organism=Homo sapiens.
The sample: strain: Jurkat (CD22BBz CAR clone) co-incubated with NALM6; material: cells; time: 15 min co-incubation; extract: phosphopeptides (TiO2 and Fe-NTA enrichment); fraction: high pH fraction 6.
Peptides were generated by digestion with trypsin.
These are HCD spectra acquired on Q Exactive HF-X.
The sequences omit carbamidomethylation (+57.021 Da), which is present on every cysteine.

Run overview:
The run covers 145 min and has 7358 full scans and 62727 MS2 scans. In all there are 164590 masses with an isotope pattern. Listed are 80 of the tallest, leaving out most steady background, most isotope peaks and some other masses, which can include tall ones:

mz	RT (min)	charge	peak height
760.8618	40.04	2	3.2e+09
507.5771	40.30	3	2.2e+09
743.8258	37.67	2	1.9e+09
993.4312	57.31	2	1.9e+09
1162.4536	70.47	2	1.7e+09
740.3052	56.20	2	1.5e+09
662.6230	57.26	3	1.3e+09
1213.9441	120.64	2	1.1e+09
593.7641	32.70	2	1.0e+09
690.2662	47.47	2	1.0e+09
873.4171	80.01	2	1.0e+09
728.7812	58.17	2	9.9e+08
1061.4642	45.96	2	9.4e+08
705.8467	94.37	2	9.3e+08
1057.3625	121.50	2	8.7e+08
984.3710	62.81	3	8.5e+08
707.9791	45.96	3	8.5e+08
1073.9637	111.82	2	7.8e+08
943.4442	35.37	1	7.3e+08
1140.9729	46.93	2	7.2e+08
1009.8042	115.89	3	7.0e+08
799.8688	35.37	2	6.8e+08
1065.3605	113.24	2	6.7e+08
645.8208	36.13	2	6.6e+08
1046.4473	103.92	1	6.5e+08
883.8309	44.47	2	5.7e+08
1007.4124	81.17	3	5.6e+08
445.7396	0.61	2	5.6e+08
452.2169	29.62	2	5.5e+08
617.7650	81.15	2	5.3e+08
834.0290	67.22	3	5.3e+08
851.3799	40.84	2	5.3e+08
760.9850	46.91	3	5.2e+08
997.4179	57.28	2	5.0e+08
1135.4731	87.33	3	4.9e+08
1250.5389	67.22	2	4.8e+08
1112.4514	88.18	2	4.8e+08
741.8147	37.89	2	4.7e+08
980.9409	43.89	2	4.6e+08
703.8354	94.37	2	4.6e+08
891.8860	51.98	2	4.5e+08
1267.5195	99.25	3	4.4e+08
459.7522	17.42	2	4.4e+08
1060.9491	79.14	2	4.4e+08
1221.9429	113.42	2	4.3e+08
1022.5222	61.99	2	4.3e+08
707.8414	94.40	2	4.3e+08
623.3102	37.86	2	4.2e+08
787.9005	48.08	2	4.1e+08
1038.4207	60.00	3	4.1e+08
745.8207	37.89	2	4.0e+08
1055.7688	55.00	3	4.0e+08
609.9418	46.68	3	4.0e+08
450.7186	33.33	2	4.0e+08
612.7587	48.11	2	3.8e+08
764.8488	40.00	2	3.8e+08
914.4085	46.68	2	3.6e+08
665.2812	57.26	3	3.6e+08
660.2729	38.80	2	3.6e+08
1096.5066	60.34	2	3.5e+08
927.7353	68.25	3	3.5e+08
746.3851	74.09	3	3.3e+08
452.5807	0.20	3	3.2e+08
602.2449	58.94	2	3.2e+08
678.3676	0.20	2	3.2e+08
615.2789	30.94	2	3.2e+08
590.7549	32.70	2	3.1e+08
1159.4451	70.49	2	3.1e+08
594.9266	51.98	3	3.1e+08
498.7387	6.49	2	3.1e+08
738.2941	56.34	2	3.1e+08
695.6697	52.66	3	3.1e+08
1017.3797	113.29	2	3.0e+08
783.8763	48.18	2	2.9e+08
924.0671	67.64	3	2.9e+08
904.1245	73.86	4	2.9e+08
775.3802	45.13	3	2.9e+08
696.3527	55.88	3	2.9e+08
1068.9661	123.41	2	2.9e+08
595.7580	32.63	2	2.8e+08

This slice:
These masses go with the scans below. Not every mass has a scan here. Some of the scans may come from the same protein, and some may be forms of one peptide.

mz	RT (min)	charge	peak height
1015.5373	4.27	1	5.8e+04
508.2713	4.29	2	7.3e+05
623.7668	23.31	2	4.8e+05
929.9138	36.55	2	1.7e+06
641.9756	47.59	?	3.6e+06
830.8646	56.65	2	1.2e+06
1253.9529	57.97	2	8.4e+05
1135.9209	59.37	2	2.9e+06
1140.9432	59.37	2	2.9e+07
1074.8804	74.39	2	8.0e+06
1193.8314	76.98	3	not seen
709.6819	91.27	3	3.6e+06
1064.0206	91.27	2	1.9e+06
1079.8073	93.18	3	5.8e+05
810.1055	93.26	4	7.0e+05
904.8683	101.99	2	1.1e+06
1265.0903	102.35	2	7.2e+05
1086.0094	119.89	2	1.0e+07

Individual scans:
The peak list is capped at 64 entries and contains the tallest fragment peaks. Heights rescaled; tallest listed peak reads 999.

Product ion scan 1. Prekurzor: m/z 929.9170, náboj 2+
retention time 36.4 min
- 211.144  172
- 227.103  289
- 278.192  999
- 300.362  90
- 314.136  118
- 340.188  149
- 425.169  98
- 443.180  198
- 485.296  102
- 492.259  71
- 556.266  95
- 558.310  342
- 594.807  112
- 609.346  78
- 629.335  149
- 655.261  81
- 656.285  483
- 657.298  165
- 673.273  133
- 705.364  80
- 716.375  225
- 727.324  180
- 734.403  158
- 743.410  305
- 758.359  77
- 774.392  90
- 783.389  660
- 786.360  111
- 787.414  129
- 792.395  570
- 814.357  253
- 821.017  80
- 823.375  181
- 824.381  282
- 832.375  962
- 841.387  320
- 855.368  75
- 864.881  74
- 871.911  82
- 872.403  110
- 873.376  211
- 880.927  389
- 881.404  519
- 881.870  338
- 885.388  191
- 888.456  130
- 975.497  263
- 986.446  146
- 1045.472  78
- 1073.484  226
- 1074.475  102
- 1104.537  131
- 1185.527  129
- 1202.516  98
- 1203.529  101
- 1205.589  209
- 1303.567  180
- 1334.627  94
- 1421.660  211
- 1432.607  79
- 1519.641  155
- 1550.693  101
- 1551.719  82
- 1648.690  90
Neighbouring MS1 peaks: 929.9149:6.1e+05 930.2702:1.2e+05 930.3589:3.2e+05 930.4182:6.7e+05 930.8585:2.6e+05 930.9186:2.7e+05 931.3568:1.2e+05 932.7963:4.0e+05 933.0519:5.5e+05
What it could be:
* IPESETESTASAPNS[Phospho]PR[Label:13C(6)] | almost certain
From: Son of sevenless homolog 1 (SOS1, Q07889)
Matched peaks:
- y2, 278.192
- y5, 656.285
- y6, 727.324
- y7, 814.357
- y8, 885.388
- y9, 986.446
- y10, 1073.484
- y11, 1202.516
- y12, 1303.567
- y13, 1432.607
- y14, 1519.641
- y15, 1648.690
- b2, 211.144
- b3, 340.188
- b5, 556.266
- b7, 786.360
- b8, 873.376
- b10, 1045.472
- b12, 1203.529
- y5-H3PO4, 558.310
- y7-H3PO4, 716.375
- y8-H3PO4, 787.414
- y9-H3PO4, 888.456
- y10-H3PO4, 975.497
- y11-H3PO4, 1104.537
- y12-H3PO4, 1205.589
- y13-H3PO4, 1334.627
- y14-H3PO4, 1421.660
- y15-H3PO4, 1550.693
- y16-H3PO4++, 824.381
- b8-H2O, 855.368
- b12-H2O, 1185.527
- a7, 758.359
- p-H3PO4++, 880.927
- int PE, 227.103
- int PES, 314.136
- int PESE, 443.180
- int PESETE, 673.273

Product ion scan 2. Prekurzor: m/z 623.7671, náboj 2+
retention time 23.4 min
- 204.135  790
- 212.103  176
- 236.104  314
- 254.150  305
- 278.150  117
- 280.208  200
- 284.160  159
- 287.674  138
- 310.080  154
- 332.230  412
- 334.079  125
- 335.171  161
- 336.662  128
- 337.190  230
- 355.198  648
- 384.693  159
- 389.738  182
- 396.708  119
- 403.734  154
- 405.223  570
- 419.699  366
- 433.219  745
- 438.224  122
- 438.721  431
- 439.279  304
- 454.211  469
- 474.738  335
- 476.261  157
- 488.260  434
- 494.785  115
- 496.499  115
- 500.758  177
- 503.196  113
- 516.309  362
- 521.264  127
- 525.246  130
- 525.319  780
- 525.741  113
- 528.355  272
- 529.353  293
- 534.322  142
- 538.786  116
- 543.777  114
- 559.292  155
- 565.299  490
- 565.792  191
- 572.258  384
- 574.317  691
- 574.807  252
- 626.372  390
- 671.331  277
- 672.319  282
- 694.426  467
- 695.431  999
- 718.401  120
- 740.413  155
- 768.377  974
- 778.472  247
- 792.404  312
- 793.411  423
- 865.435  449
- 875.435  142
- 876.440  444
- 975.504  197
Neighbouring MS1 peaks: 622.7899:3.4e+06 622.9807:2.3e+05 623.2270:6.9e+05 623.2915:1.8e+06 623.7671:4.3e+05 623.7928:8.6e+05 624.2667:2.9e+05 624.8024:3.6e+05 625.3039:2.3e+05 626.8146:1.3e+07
What it could be:
* EAT[Phospho]PPVGCSSR[Label:13C(6)] | almost certain
From: Pecanex-like protein 1 (PCNX1, Q96RV3)
Matched peaks:
- y5, 572.258
- y6, 671.331
- y7, 768.377
- y7++, 384.693
- y8, 865.435
- y8++, 433.219
- y3-H2O, 337.190
- y9-H3PO4++, 474.738
- int PVG, 254.150

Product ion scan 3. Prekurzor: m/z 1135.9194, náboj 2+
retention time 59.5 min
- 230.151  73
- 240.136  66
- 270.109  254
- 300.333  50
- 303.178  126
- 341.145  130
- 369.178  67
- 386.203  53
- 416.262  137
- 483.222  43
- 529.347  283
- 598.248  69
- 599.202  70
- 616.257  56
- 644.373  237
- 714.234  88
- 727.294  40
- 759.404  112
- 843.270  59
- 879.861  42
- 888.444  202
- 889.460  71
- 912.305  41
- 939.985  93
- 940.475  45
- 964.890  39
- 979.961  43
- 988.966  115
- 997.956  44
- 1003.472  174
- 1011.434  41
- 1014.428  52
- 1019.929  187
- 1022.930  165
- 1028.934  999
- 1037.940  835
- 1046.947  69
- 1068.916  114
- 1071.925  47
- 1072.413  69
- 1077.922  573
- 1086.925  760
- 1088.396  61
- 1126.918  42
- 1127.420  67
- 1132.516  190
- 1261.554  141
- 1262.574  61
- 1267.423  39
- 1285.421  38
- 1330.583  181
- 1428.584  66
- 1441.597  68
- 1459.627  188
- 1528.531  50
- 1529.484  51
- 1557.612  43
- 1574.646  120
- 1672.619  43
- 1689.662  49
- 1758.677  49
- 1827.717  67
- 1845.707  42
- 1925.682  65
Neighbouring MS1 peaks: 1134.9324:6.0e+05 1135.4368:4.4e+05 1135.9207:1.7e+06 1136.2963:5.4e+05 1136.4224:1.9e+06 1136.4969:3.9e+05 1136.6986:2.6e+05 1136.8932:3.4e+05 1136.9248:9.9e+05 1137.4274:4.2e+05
What it could be:
* KTS[Phospho]SDDES[Phospho]EEDEDDLLQR | about even
* KTSS[Phospho]DDES[Phospho]EEDEDDLLQR | about even
From: U3 small nucleolar RNA-associated protein 18 homolog (UTP18, Q9Y5J1)
Matched peaks under the best match:
- y2, 303.178
- y3, 416.262
- y4, 529.347
- y5, 644.373
- y6, 759.404
- y7, 888.444
- y8, 1003.472
- y9, 1132.516
- y10, 1261.554
- y12, 1557.612
- y13, 1672.619
- b2, 230.151
- b5, 599.202
- b6, 714.234
- b7, 843.270
- y11-H3PO4, 1330.583
- y12-H3PO4, 1459.627
- y13-H3PO4, 1574.646
- y14-H3PO4, 1689.662
- b4-H3PO4, 386.203
- b6-H3PO4, 616.257
- b8-H3PO4, 912.305
- b11-H3PO4, 1285.421
- b13-H3PO4, 1529.484
- p-H3PO4++, 1086.925
- p-H2O++, 1126.918
- p-H2O++ isotope, 1127.420

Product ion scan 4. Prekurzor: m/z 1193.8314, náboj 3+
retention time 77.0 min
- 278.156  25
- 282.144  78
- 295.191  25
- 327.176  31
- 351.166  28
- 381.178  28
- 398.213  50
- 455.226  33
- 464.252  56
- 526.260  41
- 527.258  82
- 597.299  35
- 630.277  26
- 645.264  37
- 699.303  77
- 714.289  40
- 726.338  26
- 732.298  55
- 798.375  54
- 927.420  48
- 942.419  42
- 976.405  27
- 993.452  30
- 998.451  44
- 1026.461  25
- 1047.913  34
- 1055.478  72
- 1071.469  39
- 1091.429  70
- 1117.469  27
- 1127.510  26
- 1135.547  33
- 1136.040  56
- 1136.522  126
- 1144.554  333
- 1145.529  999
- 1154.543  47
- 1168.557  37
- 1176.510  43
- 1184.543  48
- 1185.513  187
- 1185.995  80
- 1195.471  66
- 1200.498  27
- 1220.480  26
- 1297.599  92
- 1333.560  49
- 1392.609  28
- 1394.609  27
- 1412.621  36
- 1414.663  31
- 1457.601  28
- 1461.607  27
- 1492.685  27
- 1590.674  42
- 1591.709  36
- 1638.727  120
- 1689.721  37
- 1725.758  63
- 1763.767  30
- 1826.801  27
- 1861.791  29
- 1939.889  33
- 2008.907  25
What it could be:
* AATEQEPLEGTEQT[Phospho]LDAEEEQEESEEAACGSK[Label:2H(4)] | more likely than not
* AATEQEPLEGT[Phospho]EQTLDAEEEQEESEEAACGSK[Label:2H(4)] | less likely
From: Activator of basal transcription 1 (ABT1, Q9ULW3)
Matched peaks under the best match:
- y3, 295.191
- y4, 455.226
- y5, 526.260
- y6, 597.299
- y7, 726.338
- y9, 942.419
- y10, 1071.469
- y11, 1200.498
- y13, 1457.601
- b6, 630.277
- b10, 1026.461
- b11, 1127.510

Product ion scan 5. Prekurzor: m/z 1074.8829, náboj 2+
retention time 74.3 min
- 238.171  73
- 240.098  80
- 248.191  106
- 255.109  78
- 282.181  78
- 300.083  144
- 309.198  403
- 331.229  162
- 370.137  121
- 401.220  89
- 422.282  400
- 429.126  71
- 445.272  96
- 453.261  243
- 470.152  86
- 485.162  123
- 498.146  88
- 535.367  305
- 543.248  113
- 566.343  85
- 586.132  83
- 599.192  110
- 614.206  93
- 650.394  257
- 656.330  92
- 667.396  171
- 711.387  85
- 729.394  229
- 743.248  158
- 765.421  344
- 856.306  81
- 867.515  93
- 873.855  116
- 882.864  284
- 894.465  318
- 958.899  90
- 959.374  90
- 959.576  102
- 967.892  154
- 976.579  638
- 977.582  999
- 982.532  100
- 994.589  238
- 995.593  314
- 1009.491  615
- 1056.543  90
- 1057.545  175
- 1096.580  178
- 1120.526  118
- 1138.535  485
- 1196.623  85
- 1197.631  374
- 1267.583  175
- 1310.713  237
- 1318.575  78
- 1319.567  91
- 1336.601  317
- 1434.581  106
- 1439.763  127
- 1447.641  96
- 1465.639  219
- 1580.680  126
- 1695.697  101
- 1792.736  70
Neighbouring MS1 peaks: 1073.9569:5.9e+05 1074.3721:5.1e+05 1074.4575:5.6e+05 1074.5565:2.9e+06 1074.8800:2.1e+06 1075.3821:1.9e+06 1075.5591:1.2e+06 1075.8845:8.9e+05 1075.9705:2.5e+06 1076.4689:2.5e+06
What it could be:
* TS[Phospho]SDDES[Phospho]EEDEDDLLQR[Label:13C(6)] | about even
* TSS[Phospho]DDES[Phospho]EEDEDDLLQR[Label:13C(6)] | less likely
* T[Phospho]SSDDES[Phospho]EEDEDDLLQR[Label:13C(6)] | less likely
From: U3 small nucleolar RNA-associated protein 18 homolog (UTP18, Q9Y5J1)
Matched peaks under the best match:
- y2, 309.198
- y3, 422.282
- y4, 535.367
- y5, 650.394
- y6, 765.421
- y7, 894.465
- y8, 1009.491
- y9, 1138.535
- y10, 1267.583
- y11, 1434.581
- y9-H2O, 1120.526
- y11-H3PO4, 1336.601
- y12-H3PO4, 1465.639
- y13-H3PO4, 1580.680
- y14-H3PO4, 1695.697

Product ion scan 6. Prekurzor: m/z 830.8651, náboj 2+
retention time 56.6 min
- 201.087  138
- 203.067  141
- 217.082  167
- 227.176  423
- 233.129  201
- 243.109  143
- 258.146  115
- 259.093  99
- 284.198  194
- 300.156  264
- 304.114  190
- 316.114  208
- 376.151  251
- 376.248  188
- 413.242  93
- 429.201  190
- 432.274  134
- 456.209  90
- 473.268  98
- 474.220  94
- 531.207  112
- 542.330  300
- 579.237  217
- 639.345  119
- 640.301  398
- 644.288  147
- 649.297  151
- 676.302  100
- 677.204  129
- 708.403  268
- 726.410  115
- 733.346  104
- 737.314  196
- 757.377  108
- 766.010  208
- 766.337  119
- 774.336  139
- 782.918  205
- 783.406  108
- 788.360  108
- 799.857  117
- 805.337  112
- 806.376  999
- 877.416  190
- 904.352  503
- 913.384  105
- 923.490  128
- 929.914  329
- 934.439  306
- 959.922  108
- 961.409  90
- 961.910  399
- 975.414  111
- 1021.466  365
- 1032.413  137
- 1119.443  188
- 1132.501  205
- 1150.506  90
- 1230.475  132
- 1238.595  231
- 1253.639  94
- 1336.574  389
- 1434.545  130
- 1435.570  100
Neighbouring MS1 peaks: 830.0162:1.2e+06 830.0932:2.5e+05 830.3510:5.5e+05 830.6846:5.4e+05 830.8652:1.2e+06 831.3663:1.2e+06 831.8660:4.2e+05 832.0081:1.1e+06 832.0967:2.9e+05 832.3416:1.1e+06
What it could be:
* ILGEESGAPS[Phospho]PS[Phospho]PQK[Label:2H(4)] | almost certain
From: Serine/threonine-protein kinase TAO2 (TAOK2, Q9UL54)
Matched peaks:
- y3, 376.248
- y5, 640.301
- y7, 904.352
- y9, 1032.413
- y10, 1119.443
- y13, 1434.545
- b2, 227.176
- b3, 284.198
- b4, 413.242
- b8, 757.377
- y5-H3PO4, 542.330
- y7-H3PO4, 806.376
- y8-H3PO4, 877.416
- y9-H3PO4, 934.439
- y10-H3PO4, 1021.466
- y11-H3PO4, 1150.506
- y11-H2O, 1230.475
- y13-H3PO4, 1336.574
- int ES, 217.082
- int EE, 259.093
- int LGE, 300.156
- int GEE, 316.114
- int LGEE, 429.201

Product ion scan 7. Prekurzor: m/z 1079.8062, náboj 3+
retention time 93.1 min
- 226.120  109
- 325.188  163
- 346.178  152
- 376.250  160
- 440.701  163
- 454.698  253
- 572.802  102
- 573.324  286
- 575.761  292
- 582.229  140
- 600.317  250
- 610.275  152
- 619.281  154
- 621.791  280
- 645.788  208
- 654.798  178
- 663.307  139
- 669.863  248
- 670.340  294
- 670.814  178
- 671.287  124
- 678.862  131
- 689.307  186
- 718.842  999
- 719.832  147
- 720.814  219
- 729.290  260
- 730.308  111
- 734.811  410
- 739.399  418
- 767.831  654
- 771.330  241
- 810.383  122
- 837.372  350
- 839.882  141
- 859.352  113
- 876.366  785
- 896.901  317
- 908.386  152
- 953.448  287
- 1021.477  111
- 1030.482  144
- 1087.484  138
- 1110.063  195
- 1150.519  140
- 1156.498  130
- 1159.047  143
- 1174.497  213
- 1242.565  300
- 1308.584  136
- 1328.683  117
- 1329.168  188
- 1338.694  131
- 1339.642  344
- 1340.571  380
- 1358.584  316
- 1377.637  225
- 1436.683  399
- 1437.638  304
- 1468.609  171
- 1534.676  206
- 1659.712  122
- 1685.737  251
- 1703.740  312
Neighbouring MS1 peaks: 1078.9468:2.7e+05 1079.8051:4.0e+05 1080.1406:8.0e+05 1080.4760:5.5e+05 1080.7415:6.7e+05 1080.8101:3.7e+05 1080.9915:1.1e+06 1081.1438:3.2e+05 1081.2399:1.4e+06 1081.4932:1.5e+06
What it could be:
* SDHGNAFFPNSPSPFTPPPPQT[Phospho]PS[Phospho]PHGTR[Label:13C(6)] | highly likely
From: Son of sevenless homolog 1 (SOS1, Q07889)
Matched peaks:
- y5, 573.324
- y7, 837.372
- y11, 1340.571
- y13, 1534.676
- y13++, 767.831
- b6, 582.229
- b7, 729.290
- b8, 876.366
- b11, 1174.497
- b13, 1358.584
- b16, 1703.740
- y7-H3PO4, 739.399
- y11-H3PO4, 1242.565
- y11-H3PO4++, 621.791
- y12-H3PO4, 1339.642
- y13-H3PO4, 1436.683
- y13-H3PO4++, 718.842
- b8-NH3, 859.352
- b11-H2O, 1156.498
- b13-NH3++, 671.287
- b14-H2O, 1437.638
- b16-H2O, 1685.737
- int PQ, 226.120
- int PFT, 346.178

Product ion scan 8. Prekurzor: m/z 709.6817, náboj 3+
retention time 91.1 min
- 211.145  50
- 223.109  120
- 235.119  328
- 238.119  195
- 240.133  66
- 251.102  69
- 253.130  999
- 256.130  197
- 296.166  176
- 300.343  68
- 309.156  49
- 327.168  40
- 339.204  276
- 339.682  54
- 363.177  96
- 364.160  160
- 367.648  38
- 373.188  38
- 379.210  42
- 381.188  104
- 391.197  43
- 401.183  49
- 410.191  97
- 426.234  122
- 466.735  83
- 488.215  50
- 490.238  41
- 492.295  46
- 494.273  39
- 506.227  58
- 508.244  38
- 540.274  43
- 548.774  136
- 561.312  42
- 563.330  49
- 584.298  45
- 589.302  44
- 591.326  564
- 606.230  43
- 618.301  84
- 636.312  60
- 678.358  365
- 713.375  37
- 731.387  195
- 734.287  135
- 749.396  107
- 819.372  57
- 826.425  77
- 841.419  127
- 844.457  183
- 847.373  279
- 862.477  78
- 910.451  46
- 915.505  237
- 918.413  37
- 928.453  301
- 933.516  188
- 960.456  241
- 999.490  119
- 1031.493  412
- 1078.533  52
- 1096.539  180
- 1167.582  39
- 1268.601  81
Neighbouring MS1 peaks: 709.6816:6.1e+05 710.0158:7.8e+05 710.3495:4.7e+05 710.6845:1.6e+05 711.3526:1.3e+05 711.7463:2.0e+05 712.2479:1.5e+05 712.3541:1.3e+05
What it could be:
* TS[Phospho]SIHQLIAPASYSPIQPH | about even
* TSS[Phospho]IHQLIAPASYSPIQPH | less likely
* T[Phospho]SSIHQLIAPASYSPIQPH | less likely
From: Polyhomeotic-like protein 3 (PHC3, Q8NDX5)
Matched peaks under the best match:
- y2, 253.130
- y3, 381.188
- y4, 494.273
- y5, 591.326
- y5++, 296.166
- y6, 678.358
- y6++, 339.682
- y7, 841.419
- y8, 928.453
- y9, 999.490
- y10, 1096.539
- y10++, 548.774
- y11, 1167.582
- y11++, 584.298
- b5, 606.230
- b6, 734.287
- b6++, 367.648
- b7, 847.373
- b8, 960.456
- b9, 1031.493
- y2-H2O, 235.119
- y3-H2O, 363.177
- y3-NH3, 364.160
- y8-H2O, 910.451
- y10-H2O, 1078.533
- b6-H3PO4, 636.312
- b7-H3PO4, 749.396
- b8-H3PO4, 862.477
- b9-H3PO4, 933.516
- b12-H2O, 1268.601
- a7, 819.372
- int PI, 211.145
- int SY-CO, 223.109
- int PAS-H2O, 238.119
- int APA, 240.133
- int SY, 251.102
- int PAS, 256.130
- int APAS, 327.168
- int PIQ, 339.204
- int IHQ, 379.210
- int SPIQ, 426.234
- int IHQL, 492.295
- int PASYS, 506.227

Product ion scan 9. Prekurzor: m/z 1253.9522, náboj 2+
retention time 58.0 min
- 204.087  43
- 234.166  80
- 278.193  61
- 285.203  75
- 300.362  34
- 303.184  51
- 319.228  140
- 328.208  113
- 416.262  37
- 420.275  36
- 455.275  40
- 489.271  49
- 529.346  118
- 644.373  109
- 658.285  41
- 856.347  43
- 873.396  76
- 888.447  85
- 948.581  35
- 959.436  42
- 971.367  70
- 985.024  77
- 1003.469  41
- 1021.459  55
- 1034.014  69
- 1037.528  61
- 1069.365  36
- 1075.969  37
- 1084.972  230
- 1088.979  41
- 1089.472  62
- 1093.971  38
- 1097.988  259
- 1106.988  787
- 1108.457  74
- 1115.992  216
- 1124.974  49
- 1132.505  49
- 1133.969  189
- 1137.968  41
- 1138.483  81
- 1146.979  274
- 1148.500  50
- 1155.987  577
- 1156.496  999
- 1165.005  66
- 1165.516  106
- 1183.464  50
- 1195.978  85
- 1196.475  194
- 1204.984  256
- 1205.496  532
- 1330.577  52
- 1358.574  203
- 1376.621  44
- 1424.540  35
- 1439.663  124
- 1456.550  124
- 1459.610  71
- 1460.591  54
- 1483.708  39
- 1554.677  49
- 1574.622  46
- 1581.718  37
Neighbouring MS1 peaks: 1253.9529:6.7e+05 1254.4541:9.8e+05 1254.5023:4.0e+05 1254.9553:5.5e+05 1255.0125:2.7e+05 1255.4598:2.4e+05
What it could be:
* RKTS[Phospho]S[Phospho]DDES[Phospho]EEDEDDLLQR | about even
* RKT[Phospho]SS[Phospho]DDES[Phospho]EEDEDDLLQR | less likely
* RKT[Phospho]S[Phospho]SDDES[Phospho]EEDEDDLLQR | less likely
From: U3 small nucleolar RNA-associated protein 18 homolog (UTP18, Q9Y5J1)
Matched peaks under the best match:
- y3, 416.262
- y4, 529.346
- y5, 644.373
- y7, 888.447
- y8, 1003.469
- y9, 1132.505
- b2, 285.203
- y11-H3PO4, 1330.577
- y12-H3PO4, 1459.610
- b4-H3PO4, 455.275

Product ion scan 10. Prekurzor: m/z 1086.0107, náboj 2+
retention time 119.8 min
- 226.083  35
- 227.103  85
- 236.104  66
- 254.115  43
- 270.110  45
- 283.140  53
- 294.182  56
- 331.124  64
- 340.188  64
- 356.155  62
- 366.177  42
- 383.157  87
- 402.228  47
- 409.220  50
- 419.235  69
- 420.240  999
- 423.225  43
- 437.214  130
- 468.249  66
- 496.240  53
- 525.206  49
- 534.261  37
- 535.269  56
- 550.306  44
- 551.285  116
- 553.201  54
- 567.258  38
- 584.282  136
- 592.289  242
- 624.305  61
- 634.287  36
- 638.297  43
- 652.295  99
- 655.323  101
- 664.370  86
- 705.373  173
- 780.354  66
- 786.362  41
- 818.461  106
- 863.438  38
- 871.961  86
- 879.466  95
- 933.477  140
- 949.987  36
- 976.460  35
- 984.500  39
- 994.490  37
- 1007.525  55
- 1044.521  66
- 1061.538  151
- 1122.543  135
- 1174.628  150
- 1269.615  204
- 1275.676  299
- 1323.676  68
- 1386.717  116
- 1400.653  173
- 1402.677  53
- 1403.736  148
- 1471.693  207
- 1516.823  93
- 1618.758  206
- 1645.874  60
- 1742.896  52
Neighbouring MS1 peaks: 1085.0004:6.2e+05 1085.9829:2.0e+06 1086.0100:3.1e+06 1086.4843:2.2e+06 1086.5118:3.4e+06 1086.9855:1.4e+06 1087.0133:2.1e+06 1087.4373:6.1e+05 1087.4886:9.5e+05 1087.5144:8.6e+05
What it could be:
* SSSS[Phospho]PELQTLQDILGDPGDK[Label:2H(4)] | more likely than not
* SSS[Phospho]SPELQTLQDILGDPGDK[Label:2H(4)] | less likely
From: Tuberin (TSC2, P49815)
Matched peaks under the best match:
- y4, 420.240
- y5, 535.269
- y6, 592.289
- y7, 705.373
- y8, 818.461
- y9, 933.477
- y10, 1061.538
- y11, 1174.628
- y12, 1275.676
- y13, 1403.736
- y14, 1516.823
- y15, 1645.874
- y16++, 871.961
- y4-H2O, 402.228
- y10-NH3, 1044.521
- y13-NH3, 1386.717
- y16-NH3++, 863.438
- y18-H3PO4++, 949.987
- b4-H3PO4, 331.124
- int PE, 227.103
- int GDP, 270.110
- int PEL, 340.188
- int PELQ, 468.249

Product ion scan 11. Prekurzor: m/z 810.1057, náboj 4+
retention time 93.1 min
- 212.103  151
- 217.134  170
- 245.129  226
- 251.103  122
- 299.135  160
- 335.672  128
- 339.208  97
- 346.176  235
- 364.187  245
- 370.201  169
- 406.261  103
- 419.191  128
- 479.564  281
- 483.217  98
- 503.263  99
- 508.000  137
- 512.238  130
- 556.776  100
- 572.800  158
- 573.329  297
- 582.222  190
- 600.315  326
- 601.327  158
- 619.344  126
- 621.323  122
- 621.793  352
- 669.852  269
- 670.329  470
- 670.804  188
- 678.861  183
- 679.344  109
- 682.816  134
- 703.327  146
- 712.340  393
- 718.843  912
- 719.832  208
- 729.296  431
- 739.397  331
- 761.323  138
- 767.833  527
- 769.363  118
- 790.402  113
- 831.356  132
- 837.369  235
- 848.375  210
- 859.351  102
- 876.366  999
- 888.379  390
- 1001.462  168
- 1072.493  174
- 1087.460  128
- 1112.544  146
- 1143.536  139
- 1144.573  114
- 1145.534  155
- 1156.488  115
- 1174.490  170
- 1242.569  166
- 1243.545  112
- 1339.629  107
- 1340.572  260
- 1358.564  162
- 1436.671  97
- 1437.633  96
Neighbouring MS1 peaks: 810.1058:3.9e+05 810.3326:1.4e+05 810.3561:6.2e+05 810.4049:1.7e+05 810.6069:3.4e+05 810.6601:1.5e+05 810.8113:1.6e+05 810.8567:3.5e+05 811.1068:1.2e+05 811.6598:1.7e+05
The same neutral mass as scan 7, at another charge and at about the same time. Shared peaks include scan 7's b7, b8, b11, b13, y5, y7, y11 and y13++.
What it could be:
* SDHGNAFFPNSPSPFTPPPPQT[Phospho]PS[Phospho]PHGTR[Label:13C(6)] | almost certain
From: Son of sevenless homolog 1 (SOS1, Q07889)
Matched peaks:
- y3, 339.208
- y5, 573.329
- y7, 837.369
- y7++, 419.191
- y11, 1340.572
- y13++, 767.833
- b6, 582.222
- b7, 729.296
- b8, 876.366
- b10, 1087.460
- b11, 1174.490
- b13, 1358.564
- y7-H3PO4, 739.397
- y7-H3PO4++, 370.201
- y10-H3PO4, 1145.534
- y11-H3PO4, 1242.569
- y11-H3PO4++, 621.793
- y12-H3PO4, 1339.629
- y12-H3PO4++, 670.329
- y13-H3PO4, 1436.671
- y13-H3PO4++, 718.843
- y14-H3PO4++, 769.363
- b8-NH3, 859.351
- b11-H2O, 1156.488
- b14-H2O, 1437.633
- a8, 848.375
- int PN, 212.103
- int FP-CO, 217.134
- int FP, 245.129
- int PNS, 299.135
- int PFT, 346.176
- int PNSPS, 483.217

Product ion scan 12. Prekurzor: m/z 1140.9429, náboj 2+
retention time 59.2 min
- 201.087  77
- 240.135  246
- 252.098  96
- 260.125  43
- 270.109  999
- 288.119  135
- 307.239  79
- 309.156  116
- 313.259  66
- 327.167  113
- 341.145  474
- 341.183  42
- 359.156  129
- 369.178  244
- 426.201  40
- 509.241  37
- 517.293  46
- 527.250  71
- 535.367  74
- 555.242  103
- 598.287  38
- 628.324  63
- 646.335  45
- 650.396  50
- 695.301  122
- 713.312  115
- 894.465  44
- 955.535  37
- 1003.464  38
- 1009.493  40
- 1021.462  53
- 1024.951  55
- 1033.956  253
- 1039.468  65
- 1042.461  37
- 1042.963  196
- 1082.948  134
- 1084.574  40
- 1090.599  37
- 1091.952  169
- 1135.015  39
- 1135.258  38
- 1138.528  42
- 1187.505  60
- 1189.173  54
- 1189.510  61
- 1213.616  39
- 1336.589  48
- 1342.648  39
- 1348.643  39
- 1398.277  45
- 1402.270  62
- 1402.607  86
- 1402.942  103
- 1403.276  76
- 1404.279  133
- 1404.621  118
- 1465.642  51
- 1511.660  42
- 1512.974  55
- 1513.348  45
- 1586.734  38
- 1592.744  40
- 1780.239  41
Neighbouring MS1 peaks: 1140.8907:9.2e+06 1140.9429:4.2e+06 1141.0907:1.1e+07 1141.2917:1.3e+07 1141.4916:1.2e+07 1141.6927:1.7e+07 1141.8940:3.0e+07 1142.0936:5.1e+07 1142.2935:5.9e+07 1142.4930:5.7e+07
What it could be:
* K[Label:2H(4)]TSS[Phospho]DDES[Phospho]EEDEDDLLQR[Label:13C(6)] | about even
* K[Label:2H(4)]TS[Phospho]SDDES[Phospho]EEDEDDLLQR[Label:13C(6)] | less likely
* K[Label:2H(4)]T[Phospho]SSDDES[Phospho]EEDEDDLLQR[Label:13C(6)] | less likely
From: U3 small nucleolar RNA-associated protein 18 homolog (UTP18, Q9Y5J1), if the peptide is right
Matched peaks under the best match:
- y4, 535.367
- y5, 650.396
- y7, 894.465
- y8, 1009.493
- y9, 1138.528
- y11-H3PO4, 1336.589
- y12-H3PO4, 1465.642
- p-H3PO4++, 1091.952

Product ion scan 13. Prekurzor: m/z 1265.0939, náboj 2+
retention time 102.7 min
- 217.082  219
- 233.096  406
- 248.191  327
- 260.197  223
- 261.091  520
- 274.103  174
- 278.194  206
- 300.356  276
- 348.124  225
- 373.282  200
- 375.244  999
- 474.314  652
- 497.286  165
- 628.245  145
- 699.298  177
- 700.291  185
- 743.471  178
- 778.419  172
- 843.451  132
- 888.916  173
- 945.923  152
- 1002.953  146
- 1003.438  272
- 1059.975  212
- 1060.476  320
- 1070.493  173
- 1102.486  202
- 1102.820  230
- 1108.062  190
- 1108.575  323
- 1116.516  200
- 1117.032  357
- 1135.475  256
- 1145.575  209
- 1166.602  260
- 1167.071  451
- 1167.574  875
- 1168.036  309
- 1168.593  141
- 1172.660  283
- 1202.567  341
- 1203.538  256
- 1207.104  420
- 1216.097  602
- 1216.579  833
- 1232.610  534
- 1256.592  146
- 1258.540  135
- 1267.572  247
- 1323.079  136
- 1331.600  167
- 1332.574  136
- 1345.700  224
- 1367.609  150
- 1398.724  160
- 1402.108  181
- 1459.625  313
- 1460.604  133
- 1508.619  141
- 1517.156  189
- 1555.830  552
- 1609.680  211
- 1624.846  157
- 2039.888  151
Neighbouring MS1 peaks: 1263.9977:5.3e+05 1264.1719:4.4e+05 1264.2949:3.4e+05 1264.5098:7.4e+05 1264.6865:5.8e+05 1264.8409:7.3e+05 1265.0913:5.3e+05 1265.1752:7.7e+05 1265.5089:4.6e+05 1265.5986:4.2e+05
What it could be:
* ESPFSTSAS[Phospho]PLLSGSQHFDVPPR[Label:13C(6)] | more likely than not
* ESPFSTS[Phospho]ASPLLSGSQHFDVPPR[Label:13C(6)] | less likely
From: Exportin-1 (XPO1, O14980)
Matched peaks under the best match:
- y2, 278.194
- y3, 375.244
- y4, 474.314
- y10, 1145.575
- y11, 1232.610
- y12, 1345.700
- y14, 1555.830
- y14++, 778.419
- b2, 217.082
- y15-H3PO4, 1624.846
- y16-NH3++, 888.916
- y21-H3PO4++, 1108.062
- p-H3PO4++, 1216.097

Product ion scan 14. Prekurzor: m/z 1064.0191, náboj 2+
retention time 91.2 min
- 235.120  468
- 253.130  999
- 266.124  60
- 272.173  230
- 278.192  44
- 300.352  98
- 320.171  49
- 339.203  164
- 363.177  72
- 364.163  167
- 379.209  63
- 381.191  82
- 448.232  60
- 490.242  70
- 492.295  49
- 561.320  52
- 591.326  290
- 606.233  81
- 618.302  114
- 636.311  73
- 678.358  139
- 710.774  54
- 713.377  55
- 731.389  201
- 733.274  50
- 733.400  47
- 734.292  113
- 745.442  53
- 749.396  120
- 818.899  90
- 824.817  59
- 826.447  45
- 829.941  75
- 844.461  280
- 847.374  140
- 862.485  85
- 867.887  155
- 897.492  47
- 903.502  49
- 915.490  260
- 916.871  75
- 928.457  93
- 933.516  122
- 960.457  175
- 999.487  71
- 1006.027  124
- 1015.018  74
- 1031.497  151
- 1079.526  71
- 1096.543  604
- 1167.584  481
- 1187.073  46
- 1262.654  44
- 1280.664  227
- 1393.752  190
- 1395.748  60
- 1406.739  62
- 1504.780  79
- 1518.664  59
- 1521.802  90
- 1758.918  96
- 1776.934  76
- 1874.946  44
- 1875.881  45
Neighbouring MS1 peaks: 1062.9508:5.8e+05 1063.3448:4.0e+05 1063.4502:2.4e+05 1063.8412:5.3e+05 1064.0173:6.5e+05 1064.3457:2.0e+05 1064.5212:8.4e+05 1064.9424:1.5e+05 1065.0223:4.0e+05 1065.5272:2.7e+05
What it could be:
* TSS[Phospho]IHQLIAPASYSPIQPH | less likely
* TS[Phospho]SIHQLIAPASYSPIQPH | less likely
* T[Phospho]SSIHQLIAPASYSPIQPH | less likely
From: Polyhomeotic-like protein 3 (PHC3, Q8NDX5)
Matched peaks under the best match:
- y2, 253.130
- y3, 381.191
- y5, 591.326
- y6, 678.358
- y8, 928.457
- y9, 999.487
- y10, 1096.543
- y11, 1167.584
- y12, 1280.664
- y13, 1393.752
- y14, 1521.802
- y15++, 829.941
- b5, 606.233
- b6, 734.292
- b7, 847.374
- b8, 960.457
- b9, 1031.497
- y2-H2O, 235.120
- y3-H2O, 363.177
- y3-NH3, 364.163
- y10-NH3, 1079.526
- y12-H2O, 1262.654
- y14-NH3, 1504.780
- b6-H3PO4, 636.311
- b7-H3PO4, 749.396
- b8-H3PO4, 862.485
- b9-H3PO4, 933.516
- b17-H3PO4, 1776.934
- int HQ, 266.124
- int PIQ, 339.203
- int IHQ, 379.209
- int IHQL, 492.295

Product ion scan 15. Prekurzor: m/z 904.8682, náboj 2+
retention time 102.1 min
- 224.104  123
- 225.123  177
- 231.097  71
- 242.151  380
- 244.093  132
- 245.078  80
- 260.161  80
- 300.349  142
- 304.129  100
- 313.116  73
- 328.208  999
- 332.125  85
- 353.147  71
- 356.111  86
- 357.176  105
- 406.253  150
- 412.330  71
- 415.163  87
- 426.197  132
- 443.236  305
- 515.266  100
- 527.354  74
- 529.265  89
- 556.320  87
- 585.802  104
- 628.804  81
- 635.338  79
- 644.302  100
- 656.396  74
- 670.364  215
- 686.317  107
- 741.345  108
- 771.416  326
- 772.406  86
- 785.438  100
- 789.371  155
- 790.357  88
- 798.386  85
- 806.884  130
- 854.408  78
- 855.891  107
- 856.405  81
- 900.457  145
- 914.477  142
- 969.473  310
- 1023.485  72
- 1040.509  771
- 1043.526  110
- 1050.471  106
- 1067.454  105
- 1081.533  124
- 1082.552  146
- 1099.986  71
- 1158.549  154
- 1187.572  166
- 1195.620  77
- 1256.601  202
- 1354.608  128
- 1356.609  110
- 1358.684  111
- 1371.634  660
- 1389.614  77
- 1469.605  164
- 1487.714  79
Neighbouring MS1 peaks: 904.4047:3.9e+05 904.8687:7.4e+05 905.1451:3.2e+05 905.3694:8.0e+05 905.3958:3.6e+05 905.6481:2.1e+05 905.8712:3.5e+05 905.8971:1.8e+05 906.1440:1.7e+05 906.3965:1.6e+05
What it could be:
* LQDS[Phospho]FAS[Phospho]ETNLDFR[Label:13C(6)] | almost certain
From: Nuclear pore complex protein Nup205 (NUP205, Q92621)
Matched peaks:
- y2, 328.208
- y3, 443.236
- y4, 556.320
- y5, 670.364
- y6, 771.416
- y7, 900.457
- y8, 1067.454
- b2, 242.151
- b3, 357.176
- y8-H3PO4, 969.473
- y9-H3PO4, 1040.509
- y10-H3PO4, 1187.572
- y12-H3PO4, 1469.605
- b2-NH3, 225.123
- b4-H3PO4, 426.197
- b6-H3PO4, 644.302
- int ET, 231.097
- int QD, 244.093

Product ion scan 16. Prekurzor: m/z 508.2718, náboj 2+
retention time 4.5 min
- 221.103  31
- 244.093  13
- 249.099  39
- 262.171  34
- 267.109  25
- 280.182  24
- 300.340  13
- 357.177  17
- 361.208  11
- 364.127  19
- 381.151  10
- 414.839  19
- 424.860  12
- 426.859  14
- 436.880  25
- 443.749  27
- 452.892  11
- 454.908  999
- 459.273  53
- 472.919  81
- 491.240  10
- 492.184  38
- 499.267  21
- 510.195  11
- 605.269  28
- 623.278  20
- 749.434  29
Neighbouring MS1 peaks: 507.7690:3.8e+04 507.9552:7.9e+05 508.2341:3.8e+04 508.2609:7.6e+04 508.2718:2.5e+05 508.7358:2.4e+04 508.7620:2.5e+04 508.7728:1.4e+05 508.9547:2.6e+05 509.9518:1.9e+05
What it could be:
* EHDQLIEK[Label:2H(4)] | almost certain
From: Exportin-1 (XPO1, O14980)
Matched peaks:
- y2, 280.182
- y6, 749.434
- y7++, 443.749
- b2, 267.109
- b4, 510.195
- b5, 623.278
- y2-H2O, 262.171
- b2-H2O, 249.099
- b3-H2O, 364.127
- b4-H2O, 492.184
- b5-H2O, 605.269
- p-H2O++, 499.267

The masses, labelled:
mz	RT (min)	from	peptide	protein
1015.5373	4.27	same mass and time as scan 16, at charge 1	EHDQLIEK[Label:2H(4)]	XPO1
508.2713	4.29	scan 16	EHDQLIEK[Label:2H(4)]	XPO1
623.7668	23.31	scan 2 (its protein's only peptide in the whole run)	EAT[Phospho]PPVGCSSR[Label:13C(6)]	PCNX1 (rests on one peptide)
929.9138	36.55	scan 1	IPESETESTASAPNS[Phospho]PR[Label:13C(6)]	SOS1
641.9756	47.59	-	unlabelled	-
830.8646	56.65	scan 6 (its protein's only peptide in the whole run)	ILGEESGAPS[Phospho]PS[Phospho]PQK[Label:2H(4)]	TAOK2 (rests on one peptide)
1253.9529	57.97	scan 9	RKTS[Phospho]S[Phospho]DDES[Phospho]EEDEDDLLQR (site uncertain)	UTP18
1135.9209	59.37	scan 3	KTS[Phospho]SDDES[Phospho]EEDEDDLLQR (site uncertain)	UTP18
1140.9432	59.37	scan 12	K[Label:2H(4)]TSS[Phospho]DDES[Phospho]EEDEDDLLQR[Label:13C(6)] (only a guess)	UTP18, if the peptide is right
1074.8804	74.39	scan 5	TS[Phospho]SDDES[Phospho]EEDEDDLLQR[Label:13C(6)] (site uncertain)	UTP18
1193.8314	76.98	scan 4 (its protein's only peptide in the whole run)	AATEQEPLEGTEQT[Phospho]LDAEEEQEESEEAACGSK[Label:2H(4)] (site uncertain)	ABT1 (rests on one peptide)
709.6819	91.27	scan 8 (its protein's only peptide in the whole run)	TS[Phospho]SIHQLIAPASYSPIQPH (site uncertain)	PHC3 (rests on one peptide)
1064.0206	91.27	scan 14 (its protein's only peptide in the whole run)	TSS[Phospho]IHQLIAPASYSPIQPH (site uncertain)	PHC3 (rests on one peptide)
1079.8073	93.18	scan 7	SDHGNAFFPNSPSPFTPPPPQT[Phospho]PS[Phospho]PHGTR[Label:13C(6)]	SOS1
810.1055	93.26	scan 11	SDHGNAFFPNSPSPFTPPPPQT[Phospho]PS[Phospho]PHGTR[Label:13C(6)]	SOS1
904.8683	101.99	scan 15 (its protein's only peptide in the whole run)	LQDS[Phospho]FAS[Phospho]ETNLDFR[Label:13C(6)]	NUP205 (rests on one peptide)
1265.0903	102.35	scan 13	ESPFSTSAS[Phospho]PLLSGSQHFDVPPR[Label:13C(6)] (site uncertain)	XPO1
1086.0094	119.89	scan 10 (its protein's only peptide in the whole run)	SSSS[Phospho]PELQTLQDILGDPGDK[Label:2H(4)] (site uncertain)	TSC2 (rests on one peptide)

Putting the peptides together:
- Scans 1, 7 and 11: 2 peptides of Son of sevenless homolog 1 (SOS1, Q07889). These scans cover residues 1068-1084 and 1242-1270 of its 1333 residues.
- Scans 3, 5 and 9: 3 peptides of U3 small nucleolar RNA-associated protein 18 homolog (UTP18, Q9Y5J1). These scans cover residues 202-220 of its 556 residues. Scan 12 may belong here too.
- Scans 13 and 16: 2 peptides of Exportin-1 (XPO1, O14980). These scans cover residues 332-339 and 383-405 of its 1071 residues.